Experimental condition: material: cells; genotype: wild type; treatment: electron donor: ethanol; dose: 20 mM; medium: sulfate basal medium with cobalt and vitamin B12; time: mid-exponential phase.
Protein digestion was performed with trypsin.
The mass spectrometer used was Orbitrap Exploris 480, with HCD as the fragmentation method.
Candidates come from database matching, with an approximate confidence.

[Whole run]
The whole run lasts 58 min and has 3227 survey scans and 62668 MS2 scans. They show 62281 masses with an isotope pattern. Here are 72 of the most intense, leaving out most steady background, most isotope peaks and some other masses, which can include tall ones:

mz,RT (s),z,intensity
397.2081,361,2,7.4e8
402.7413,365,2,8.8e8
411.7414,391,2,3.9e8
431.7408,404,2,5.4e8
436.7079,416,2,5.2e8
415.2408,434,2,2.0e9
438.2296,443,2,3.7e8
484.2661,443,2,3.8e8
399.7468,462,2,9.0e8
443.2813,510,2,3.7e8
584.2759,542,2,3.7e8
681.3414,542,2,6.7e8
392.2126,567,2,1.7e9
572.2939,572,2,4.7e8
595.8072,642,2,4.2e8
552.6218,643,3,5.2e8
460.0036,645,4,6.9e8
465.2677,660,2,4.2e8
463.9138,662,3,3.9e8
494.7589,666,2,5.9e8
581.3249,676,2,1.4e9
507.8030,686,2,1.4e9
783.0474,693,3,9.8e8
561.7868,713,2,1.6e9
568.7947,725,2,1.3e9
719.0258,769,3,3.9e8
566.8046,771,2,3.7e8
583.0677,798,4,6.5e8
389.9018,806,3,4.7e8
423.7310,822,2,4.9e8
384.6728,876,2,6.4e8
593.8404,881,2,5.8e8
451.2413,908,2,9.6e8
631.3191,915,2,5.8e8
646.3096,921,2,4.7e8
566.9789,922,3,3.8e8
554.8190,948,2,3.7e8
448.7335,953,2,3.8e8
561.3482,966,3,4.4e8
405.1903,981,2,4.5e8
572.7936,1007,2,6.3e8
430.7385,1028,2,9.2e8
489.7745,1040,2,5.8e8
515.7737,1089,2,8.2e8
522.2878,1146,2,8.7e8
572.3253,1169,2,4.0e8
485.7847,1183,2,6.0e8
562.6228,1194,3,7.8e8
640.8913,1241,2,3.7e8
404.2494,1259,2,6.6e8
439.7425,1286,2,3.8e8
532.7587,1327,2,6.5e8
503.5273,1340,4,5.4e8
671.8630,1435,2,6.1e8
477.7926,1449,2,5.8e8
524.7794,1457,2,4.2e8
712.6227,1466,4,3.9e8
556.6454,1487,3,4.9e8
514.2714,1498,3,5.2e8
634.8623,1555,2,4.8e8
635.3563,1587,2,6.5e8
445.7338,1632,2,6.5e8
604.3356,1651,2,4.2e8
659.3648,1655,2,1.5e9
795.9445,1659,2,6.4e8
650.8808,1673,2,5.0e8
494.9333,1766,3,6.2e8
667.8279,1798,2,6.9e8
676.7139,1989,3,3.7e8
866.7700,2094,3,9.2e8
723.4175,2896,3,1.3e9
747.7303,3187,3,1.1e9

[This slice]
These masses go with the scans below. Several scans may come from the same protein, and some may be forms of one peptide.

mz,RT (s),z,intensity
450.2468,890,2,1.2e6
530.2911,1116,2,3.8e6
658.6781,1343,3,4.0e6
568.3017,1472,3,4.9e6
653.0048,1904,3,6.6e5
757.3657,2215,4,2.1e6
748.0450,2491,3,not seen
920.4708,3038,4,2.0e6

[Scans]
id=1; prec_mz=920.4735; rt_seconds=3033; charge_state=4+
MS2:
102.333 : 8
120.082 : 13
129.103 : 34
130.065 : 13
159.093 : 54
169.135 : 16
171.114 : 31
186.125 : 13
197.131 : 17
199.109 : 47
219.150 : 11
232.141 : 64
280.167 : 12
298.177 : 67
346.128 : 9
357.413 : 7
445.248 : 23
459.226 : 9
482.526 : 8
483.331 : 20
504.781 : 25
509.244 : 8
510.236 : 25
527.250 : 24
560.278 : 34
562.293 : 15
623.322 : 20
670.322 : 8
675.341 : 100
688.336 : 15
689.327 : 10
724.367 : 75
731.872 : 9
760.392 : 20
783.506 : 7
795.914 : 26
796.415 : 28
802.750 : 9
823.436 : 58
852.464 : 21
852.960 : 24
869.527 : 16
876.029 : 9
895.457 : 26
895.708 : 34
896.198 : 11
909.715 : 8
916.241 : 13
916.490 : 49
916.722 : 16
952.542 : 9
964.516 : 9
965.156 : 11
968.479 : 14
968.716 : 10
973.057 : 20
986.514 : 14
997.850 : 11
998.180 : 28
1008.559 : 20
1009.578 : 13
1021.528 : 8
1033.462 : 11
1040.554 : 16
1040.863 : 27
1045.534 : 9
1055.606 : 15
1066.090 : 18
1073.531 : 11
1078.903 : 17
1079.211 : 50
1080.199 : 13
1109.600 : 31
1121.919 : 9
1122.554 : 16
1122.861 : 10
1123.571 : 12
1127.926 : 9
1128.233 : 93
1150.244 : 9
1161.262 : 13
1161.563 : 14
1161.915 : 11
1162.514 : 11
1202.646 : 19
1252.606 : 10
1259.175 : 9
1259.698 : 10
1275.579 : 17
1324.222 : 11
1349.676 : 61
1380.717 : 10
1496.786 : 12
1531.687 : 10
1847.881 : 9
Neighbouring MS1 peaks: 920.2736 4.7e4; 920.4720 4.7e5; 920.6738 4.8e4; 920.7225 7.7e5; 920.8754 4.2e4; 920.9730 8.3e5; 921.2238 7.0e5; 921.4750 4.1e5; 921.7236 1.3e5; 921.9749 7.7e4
Proposed sequence: TPVFDGATEDELWSWLKLAGLPEDGKVTLYDGR, 0.99
Protein: DNA-directed RNA polymerase subunit beta (rpoB, A0A4P6HLU9, Solidesulfovibrio carbinolicus)
Peak annotations:
120.08  imm F
159.09  imm W
169.14  int. PV-CO
171.11  a2+
186.13  int. GK
197.13  int. PV
199.11  b2+
232.14  y2+
280.17  b3-H2O+
298.18  b3+
346.13  int. TED
445.25  b4+
459.23  int. PVFD
504.78  y9++
510.24  y4+
527.25  int. PEDGK
560.28  b5+
562.29  y10++
623.32  y5+
670.32  b7-H2O+
675.34  y12++
688.34  b7+
724.37  y6+
760.39  y14++
795.91  y15++
796.42  y15++ isotope
823.44  y7+
852.46  y16++
852.96  y16++ isotope
916.49  y17++
973.06  y18++
997.85  y26+++
998.18  y26+++ isotope
1008.56  y9+
1021.53  y27+++
1033.46  b10+
1066.09  y19++
1109.60  y20++
1123.57  y10+
1162.51  b11+
1202.65  y21++
1252.61  y11+
1259.18  y22++
1275.58  b12+
1349.68  y12+
1847.88  b16+

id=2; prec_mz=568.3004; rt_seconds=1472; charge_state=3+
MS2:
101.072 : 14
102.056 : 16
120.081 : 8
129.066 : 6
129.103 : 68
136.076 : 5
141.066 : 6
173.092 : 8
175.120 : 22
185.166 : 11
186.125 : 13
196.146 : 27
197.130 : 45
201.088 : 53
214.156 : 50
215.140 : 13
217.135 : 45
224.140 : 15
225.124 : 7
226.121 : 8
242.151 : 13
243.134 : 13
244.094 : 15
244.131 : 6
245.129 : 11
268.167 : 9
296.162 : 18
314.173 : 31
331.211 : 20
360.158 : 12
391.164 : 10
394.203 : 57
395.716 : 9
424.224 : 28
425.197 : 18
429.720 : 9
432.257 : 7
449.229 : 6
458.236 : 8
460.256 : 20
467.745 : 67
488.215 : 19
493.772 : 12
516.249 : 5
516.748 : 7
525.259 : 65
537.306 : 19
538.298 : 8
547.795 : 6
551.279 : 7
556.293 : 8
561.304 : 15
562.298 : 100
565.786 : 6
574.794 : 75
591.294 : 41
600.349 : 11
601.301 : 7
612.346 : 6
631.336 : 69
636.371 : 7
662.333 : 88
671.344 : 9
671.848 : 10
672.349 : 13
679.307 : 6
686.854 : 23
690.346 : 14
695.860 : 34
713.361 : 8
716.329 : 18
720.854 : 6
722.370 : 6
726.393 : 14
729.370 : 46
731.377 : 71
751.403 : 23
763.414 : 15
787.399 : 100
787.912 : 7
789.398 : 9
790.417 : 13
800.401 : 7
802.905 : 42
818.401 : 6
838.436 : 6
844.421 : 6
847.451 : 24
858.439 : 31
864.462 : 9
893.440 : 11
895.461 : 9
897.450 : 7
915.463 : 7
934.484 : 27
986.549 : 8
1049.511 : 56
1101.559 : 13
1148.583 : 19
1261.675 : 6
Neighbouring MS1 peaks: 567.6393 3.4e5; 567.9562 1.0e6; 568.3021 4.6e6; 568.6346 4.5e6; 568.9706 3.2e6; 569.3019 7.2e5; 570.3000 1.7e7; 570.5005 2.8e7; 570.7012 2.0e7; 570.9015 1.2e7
Proposed sequence: QLAELVDSGKAMEGVR, 0.99
Protein: DNA-directed RNA polymerase subunit beta (rpoB, A0A4P6HLU9, Solidesulfovibrio carbinolicus)
Peak annotations:
101.07  a1+
102.06  imm E
173.09  int. AE-CO
175.12  y1+
186.13  int. GK
201.09  int. AE
214.16  a2+
215.14  int. EL-CO
224.14  b2-H2O+
225.12  b2-NH3+
242.15  b2+
243.13  int. EL
296.16  b3-NH3+
314.17  int. LAE
331.21  y3+
395.72  y7++
424.22  y8++
460.26  y4+
467.75  y9++
516.25  y10-H2O++
516.75  y10-NH3++
525.26  y10++
537.31  b5-H2O+
547.80  b11-H2O++
562.30  prec-H2O+++
565.79  y11-H2O++
574.79  y11++
591.29  y5+
631.34  y12++
636.37  b6-H2O+
662.33  y6+
686.85  b13++
695.86  y13++
722.37  y14-H2O++
731.38  y14++
751.40  b7-H2O+
787.91  y15++
838.44  b8-H2O+
847.45  y8+
895.46  b9-H2O+
934.48  y9+
1049.51  y10+
1148.58  y11+
1261.68  y12+
Probably mixed in: AGPDFIDPGHHALAAGR [z=3] - b2+ 129.07, b3+ 226.12, b5+ 488.22, b6+ 601.30, b7+ 716.33, y11+ 1101.56

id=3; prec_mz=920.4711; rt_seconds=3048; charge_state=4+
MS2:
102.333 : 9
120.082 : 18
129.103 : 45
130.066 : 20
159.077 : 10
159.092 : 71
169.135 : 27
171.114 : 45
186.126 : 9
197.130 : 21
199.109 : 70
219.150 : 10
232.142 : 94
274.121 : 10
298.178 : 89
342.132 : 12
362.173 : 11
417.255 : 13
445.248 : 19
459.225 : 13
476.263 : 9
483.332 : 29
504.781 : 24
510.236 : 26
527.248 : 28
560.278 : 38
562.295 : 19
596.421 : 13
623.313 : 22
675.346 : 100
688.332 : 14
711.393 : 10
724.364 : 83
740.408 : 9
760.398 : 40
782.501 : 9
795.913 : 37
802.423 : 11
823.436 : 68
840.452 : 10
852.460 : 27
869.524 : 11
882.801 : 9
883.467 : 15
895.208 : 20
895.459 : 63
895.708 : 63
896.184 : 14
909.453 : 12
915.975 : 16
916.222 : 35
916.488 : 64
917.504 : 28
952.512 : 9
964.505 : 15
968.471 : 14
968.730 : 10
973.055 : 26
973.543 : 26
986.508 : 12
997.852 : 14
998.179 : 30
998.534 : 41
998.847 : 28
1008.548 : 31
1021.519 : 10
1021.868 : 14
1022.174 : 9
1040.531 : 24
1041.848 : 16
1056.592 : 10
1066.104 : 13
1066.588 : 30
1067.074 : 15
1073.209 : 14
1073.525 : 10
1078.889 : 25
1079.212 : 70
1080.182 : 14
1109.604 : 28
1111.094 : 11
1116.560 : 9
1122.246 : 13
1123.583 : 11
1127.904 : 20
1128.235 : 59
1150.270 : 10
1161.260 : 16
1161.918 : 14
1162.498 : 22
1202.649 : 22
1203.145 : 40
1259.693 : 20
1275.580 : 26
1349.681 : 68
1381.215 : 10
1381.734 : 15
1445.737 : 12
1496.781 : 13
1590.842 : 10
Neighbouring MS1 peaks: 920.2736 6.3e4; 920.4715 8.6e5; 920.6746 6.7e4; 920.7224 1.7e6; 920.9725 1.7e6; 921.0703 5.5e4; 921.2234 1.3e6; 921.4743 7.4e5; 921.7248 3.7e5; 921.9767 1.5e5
The same precursor as scan 1 and at about the same time. Recurring here: that scan's y16++, y17++, y18++, y19++, y20++, y21++, y26+++ and y27+++.
Proposed sequence: TPVFDGATEDELWSWLKLAGLPEDGKVTLYDGR, 0.99
Protein: DNA-directed RNA polymerase subunit beta (rpoB, A0A4P6HLU9, Solidesulfovibrio carbinolicus)
Peak annotations:
120.08  imm F
159.09  imm W
169.14  int. PV-CO
171.11  a2+
186.13  int. GK
197.13  int. PV
199.11  b2+
232.14  y2+
274.12  int. WS
298.18  b3+
342.13  int. PED
362.17  int. VFD
417.26  a4+
445.25  b4+
459.23  int. PVFD
476.26  y8++
504.78  y9++
510.24  y4+
527.25  int. PEDGK
560.28  b5+
562.30  y10++
623.31  y5+
675.35  y12++
688.33  b7+
724.36  y6+
760.40  y14++
795.91  y15++
823.44  y7+
852.46  y16++
882.80  y23+++
895.21  y32++++
895.46  y32++++ isotope
895.71  y32++++ 2nd isotope
915.98  prec-H2O++++
916.22  prec-NH3++++
916.49  y17++
973.06  y18++
997.85  y26+++
998.18  y26+++ isotope
1008.55  y9+
1021.52  y27+++
1040.53  y28+++
1066.10  y19++
1078.89  y29+++
1109.60  y20++
1123.58  y10+
1127.90  y30+++
1128.24  y30+++ isotope
1162.50  b11+
1202.65  y21++
1203.15  y21++ isotope
1275.58  b12+
1349.68  y12+
1381.22  y24++
1445.74  y25++
1590.84  y15+

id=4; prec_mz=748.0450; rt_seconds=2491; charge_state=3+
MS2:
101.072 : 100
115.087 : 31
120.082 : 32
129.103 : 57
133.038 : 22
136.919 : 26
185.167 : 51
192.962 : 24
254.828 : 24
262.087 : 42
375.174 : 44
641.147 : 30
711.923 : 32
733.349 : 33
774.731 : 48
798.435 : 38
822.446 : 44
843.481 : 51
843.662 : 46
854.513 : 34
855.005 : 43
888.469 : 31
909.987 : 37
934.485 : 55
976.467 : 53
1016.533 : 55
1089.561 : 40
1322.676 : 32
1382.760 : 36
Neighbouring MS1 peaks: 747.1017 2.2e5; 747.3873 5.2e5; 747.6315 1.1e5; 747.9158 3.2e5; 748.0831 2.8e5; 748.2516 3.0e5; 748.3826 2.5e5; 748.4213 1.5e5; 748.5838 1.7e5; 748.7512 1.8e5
Proposed sequence: M[Oxidation]NIGQILETHLGWAGMELGR, 0.60; else something unlisted, 0.40
Protein: DNA-directed RNA polymerase subunit beta (rpoB, A0A4P6HLU9, Solidesulfovibrio carbinolicus), if the peptide is right
Peak annotations:
101.07  imm Q
262.09  b2+
375.17  b3+
934.49  y17++
976.47  y9+
1089.56  y10+

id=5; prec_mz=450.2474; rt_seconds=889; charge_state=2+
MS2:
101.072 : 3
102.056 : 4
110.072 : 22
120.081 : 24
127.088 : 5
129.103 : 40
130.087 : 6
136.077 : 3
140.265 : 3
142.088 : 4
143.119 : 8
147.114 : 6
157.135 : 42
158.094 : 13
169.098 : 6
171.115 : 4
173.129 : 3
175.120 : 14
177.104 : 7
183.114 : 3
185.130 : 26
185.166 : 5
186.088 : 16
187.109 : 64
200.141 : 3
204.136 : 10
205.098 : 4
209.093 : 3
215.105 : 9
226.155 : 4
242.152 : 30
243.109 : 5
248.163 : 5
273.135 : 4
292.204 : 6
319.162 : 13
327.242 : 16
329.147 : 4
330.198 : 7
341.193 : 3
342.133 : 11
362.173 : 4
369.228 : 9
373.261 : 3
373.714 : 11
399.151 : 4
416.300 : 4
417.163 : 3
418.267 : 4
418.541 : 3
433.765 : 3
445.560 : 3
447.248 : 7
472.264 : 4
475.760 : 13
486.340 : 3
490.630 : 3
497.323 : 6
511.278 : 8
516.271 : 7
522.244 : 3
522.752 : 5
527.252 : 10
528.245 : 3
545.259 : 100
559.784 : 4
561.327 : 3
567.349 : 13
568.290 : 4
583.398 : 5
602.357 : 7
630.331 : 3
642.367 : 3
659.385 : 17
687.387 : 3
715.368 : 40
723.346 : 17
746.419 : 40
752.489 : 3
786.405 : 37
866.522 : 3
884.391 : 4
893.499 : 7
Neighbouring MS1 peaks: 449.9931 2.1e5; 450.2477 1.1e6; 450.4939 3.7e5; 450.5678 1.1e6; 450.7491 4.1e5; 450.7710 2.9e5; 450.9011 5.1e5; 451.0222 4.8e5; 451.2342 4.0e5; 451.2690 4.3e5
Proposed sequence: LAGLPEDGK, 0.99
Protein: DNA-directed RNA polymerase subunit beta (rpoB, A0A4P6HLU9, Solidesulfovibrio carbinolicus)
Peak annotations:
102.06  imm E
129.10  y1-H2O+
130.09  y1-NH3+
143.12  int. GL-CO
147.11  y1+
157.14  a2+
171.12  int. GL
185.13  b2+
187.11  y2-NH3+
204.14  y2+
242.15  b3+
273.14  y5++
319.16  y3+
342.13  int. PED
399.15  int. PEDG
527.25  y5-H2O+
545.26  y5+
715.37  y7+
786.41  y8+
Probably mixed in: DVNAGFSGGEIKR [z=3] - y1+ 175.12, b2+ 215.11, b3+ 329.15, y3+ 416.30, y6+ 659.39, y7+ 746.42

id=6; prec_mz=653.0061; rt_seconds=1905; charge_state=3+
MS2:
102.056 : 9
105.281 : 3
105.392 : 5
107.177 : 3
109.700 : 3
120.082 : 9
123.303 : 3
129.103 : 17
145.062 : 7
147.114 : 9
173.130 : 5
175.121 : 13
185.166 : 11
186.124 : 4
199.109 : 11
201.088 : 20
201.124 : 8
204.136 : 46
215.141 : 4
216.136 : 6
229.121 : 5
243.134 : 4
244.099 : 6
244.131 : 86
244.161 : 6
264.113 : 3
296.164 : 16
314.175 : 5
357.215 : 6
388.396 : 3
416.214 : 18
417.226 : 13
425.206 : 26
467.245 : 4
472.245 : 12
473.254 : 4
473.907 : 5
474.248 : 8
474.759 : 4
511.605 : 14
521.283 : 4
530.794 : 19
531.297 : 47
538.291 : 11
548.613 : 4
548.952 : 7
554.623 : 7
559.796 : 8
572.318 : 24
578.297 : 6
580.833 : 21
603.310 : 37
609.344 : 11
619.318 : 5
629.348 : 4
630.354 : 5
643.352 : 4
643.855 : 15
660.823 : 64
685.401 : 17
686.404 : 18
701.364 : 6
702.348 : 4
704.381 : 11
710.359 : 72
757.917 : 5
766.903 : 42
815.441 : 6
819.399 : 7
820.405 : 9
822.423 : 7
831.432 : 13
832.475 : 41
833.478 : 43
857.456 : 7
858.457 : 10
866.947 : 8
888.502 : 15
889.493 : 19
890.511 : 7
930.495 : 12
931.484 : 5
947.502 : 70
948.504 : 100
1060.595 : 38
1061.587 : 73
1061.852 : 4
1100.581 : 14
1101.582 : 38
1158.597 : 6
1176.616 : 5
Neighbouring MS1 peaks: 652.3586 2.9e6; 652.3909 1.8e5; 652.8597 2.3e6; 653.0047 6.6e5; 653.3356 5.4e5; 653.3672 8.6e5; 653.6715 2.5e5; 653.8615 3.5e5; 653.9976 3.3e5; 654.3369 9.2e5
Proposed sequence: [Gln->pyro-Glu]-QLAELVDSGKAMEGVRDR, 0.90
Protein: DNA-directed RNA polymerase subunit beta (rpoB, A0A4P6HLU9, Solidesulfovibrio carbinolicus)
Peak annotations:
102.06  imm E
175.12  y1+
296.16  b3+
314.18  int. LAE
425.21  b4+
467.25  y8++
538.29  b5+
554.62  y15+++
559.80  y10++
578.30  y16+++
603.31  y11++
660.82  y12++
701.36  y13-H2O++
710.36  y13++
766.90  y14++
822.42  y15-H2O++
831.43  y15++
866.95  y16++
1100.58  y10-H2O+
Probably mixed in: SGVLDFLRPDGK [z=2] - b2+ 145.06, y1+ 147.11, y2+ 204.14, b3+ 244.13, b4+ 357.22, b5+ 472.25, y5+ 572.32, b6+ 619.32, y6+ 685.40, y7+ 832.48, b8+ 888.50, y8+ 947.50, y9+ 1060.60

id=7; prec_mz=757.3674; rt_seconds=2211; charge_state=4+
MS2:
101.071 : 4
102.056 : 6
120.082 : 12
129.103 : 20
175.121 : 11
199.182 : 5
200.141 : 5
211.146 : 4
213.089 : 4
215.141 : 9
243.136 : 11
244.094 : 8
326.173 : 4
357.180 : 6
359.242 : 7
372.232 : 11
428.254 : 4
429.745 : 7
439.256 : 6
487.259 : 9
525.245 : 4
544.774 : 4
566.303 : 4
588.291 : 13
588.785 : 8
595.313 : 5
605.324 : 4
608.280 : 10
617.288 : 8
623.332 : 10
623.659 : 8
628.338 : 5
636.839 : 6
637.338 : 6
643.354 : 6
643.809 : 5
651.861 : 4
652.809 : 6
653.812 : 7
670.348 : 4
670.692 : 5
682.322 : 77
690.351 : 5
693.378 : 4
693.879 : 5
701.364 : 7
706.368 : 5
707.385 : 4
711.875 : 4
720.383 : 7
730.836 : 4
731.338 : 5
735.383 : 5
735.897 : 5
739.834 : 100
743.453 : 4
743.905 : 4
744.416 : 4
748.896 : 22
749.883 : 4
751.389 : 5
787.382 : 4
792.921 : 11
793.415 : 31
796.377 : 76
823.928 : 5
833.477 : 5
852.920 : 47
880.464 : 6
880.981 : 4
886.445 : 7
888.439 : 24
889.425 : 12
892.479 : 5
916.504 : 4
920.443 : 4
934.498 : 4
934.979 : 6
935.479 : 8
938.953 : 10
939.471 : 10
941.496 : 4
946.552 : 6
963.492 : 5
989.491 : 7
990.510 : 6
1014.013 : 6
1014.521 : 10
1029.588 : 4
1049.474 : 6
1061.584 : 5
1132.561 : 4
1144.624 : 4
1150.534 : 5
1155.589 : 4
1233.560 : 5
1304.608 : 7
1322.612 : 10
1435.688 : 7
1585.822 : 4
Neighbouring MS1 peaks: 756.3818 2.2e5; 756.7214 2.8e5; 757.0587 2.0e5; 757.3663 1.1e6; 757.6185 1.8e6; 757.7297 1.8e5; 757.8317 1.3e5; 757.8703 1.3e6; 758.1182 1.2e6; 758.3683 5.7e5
Proposed sequence: AKEVFDTEETTALIDGMSDDDLRDALR, 0.99
Protein: DNA-directed RNA polymerase subunit beta (rpoB, A0A4P6HLU9, Solidesulfovibrio carbinolicus)
Peak annotations:
102.06  imm E
120.08  imm F
175.12  y1+
200.14  b2+
359.24  y3+
372.23  y6++
428.25  b4+
429.75  y7++
487.26  y8++
525.25  b9++
544.77  y9++
588.29  y10++
617.29  b11-H2O++
652.81  b12-H2O++
653.81  y11++
682.32  y12++
690.35  b6+
730.84  y13-H2O++
731.34  y13-H2O++ isotope
739.83  y13++
743.45  y6+
787.38  y14-H2O++
796.38  y14++
852.92  y15++
888.44  y16++
920.44  b8+
938.95  y17++
989.49  y18++
1049.47  b9+
1150.53  b10+
1233.56  b11-H2O+
1304.61  b12-H2O+
1322.61  b12+

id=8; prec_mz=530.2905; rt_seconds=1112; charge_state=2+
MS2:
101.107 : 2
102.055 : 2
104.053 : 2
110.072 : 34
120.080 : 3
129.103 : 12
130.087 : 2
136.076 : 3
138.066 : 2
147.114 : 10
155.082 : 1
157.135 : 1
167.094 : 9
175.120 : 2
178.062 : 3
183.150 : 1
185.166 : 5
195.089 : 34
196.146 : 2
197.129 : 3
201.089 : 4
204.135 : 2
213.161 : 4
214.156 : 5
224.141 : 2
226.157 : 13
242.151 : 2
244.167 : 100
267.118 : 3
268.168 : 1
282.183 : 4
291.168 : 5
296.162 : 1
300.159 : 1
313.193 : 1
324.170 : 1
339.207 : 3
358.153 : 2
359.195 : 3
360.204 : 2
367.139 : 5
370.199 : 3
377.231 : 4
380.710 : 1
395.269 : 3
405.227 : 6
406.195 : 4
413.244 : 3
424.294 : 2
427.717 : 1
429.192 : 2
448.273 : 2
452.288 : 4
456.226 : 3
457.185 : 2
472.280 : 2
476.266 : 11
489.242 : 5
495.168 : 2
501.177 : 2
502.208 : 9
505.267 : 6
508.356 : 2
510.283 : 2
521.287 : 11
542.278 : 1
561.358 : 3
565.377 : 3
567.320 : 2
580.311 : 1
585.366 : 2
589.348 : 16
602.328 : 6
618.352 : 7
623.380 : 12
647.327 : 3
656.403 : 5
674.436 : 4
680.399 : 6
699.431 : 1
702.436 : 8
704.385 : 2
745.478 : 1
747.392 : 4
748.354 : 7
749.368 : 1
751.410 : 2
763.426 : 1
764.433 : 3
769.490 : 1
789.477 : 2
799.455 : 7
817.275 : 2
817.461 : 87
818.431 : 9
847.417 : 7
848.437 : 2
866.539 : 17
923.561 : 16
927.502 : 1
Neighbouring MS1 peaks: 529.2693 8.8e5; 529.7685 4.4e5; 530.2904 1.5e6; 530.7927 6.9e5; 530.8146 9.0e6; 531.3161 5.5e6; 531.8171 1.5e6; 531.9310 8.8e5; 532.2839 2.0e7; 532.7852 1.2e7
Against scan 2, this peptide measures about 643.31 Da lighter. The peaks in common include scan 2's b2+. Shifted by that mass: scan 2's y8+ to 204.14 (y2+ here), y9+ to 291.17 (y3+ here), y10+ to 406.20 (y4+ here), y11+ to 505.27 (y5+ here), y12+ to 618.35 (y6+ here).
Proposed sequence: QLAELVDSGK, 0.90
Protein: DNA-directed RNA polymerase subunit beta (rpoB, A0A4P6HLU9, Solidesulfovibrio carbinolicus)
Peak annotations:
101.11  imm K
102.06  imm E
129.10  y1-H2O+
130.09  y1-NH3+
147.11  y1+
204.14  y2+
214.16  a2+
224.14  b2-H2O+
242.15  b2+
291.17  y3+
296.16  b3-NH3+
313.19  b3+
406.20  y4+
505.27  y5+
521.29  prec-H2O++
618.35  y6+
747.39  y7+
751.41  b7-H2O+
818.43  y8+
Probably mixed in: HGPIALIDPK [z=2] - b2+ 195.09, y2+ 244.17, y3+ 359.20, b4+ 405.23, y4+ 472.28, b5+ 476.27, y5+ 585.37, b6+ 589.35, y6+ 656.40, b7+ 702.44, y7+ 769.49, b8+ 817.46, y8+ 866.54, y9+ 923.56

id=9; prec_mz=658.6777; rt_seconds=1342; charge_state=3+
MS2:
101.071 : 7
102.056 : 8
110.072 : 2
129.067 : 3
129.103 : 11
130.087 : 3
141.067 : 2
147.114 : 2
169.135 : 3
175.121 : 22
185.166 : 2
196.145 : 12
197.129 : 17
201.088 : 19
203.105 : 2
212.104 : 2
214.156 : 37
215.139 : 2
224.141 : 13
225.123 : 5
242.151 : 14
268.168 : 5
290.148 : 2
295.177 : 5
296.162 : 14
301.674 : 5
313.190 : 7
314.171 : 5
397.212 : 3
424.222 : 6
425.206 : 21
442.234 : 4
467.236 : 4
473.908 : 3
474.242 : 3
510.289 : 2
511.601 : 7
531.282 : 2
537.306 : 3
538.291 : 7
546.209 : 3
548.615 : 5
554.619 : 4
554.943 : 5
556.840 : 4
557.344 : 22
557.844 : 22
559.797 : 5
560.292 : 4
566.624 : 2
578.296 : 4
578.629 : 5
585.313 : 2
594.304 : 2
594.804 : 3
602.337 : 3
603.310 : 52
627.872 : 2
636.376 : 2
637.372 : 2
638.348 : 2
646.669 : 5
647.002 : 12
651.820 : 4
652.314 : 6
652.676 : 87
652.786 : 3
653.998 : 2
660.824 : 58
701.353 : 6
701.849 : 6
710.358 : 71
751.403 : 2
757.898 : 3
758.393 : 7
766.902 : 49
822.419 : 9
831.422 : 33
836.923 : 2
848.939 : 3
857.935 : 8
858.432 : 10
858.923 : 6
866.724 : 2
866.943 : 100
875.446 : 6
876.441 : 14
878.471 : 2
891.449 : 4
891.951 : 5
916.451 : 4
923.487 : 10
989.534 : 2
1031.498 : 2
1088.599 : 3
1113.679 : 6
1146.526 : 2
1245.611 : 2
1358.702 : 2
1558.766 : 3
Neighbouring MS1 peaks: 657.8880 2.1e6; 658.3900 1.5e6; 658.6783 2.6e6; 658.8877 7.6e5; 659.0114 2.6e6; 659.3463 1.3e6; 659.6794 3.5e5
Compared with scan 6, this peptide measures about 17.01 Da heavier. Shared peaks include scan 6's y11++, y12++, y13++, y14++, y15++, y15+++, y16++ and y16+++.
Proposed sequence: QLAELVDSGKAMEGVRDR, 0.99
Protein: DNA-directed RNA polymerase subunit beta (rpoB, A0A4P6HLU9, Solidesulfovibrio carbinolicus)
Peak annotations:
101.07  a1+
102.06  imm E
175.12  y1+
201.09  int. AE
214.16  a2+
224.14  b2-H2O+
225.12  b2-NH3+
242.15  b2+
290.15  y2+
295.18  b3-H2O+
296.16  b3-NH3+
301.67  y5++
313.19  b3+
314.17  int. LAE
424.22  b4-H2O+
425.21  b4-NH3+
442.23  b4+
467.24  y8++
531.28  y9++
537.31  b5-H2O+
538.29  b5-NH3+
554.62  y15+++
559.80  y10++
578.30  y16+++
578.63  y16+++ isotope
585.31  y5-NH3+
594.30  y11-H2O++
594.80  y11-NH3++
602.34  y5+
603.31  y11++
636.38  b6-H2O+
651.82  y12-H2O++
652.31  y12-NH3++
652.68  prec-H2O+++
660.82  y12++
701.35  y13-H2O++
701.85  y13-NH3++
710.36  y13++
751.40  b7-H2O+
757.90  y14-H2O++
758.39  y14-NH3++
766.90  y14++
822.42  y15-H2O++
831.42  y15++
857.94  y16-H2O++
858.43  y16-NH3++
866.94  y16++
891.45  b17-H2O++
891.95  b17-NH3++
923.49  y17++

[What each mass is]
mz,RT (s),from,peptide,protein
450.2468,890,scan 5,LAGLPEDGK,rpoB
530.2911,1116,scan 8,QLAELVDSGK,rpoB
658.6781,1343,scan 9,QLAELVDSGKAMEGVRDR,rpoB
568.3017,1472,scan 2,QLAELVDSGKAMEGVR,rpoB
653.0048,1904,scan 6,[Gln->pyro-Glu]-QLAELVDSGKAMEGVRDR,rpoB
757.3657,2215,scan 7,AKEVFDTEETTALIDGMSDDDLRDALR,rpoB
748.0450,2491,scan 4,M[Oxidation]NIGQILETHLGWAGMELGR (uncertain),"rpoB, if the peptide is right"
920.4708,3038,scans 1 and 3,TPVFDGATEDELWSWLKLAGLPEDGKVTLYDGR,rpoB

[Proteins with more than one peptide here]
- Scans 1, 2, 3, 5, 6, 7, 8 and 9: 6 peptides of DNA-directed RNA polymerase subunit beta (rpoB, A0A4P6HLU9, Solidesulfovibrio carbinolicus). These scans cover residues 1146-1190 and 1200-1232 of its 1369 residues. Scan 4 may belong here too.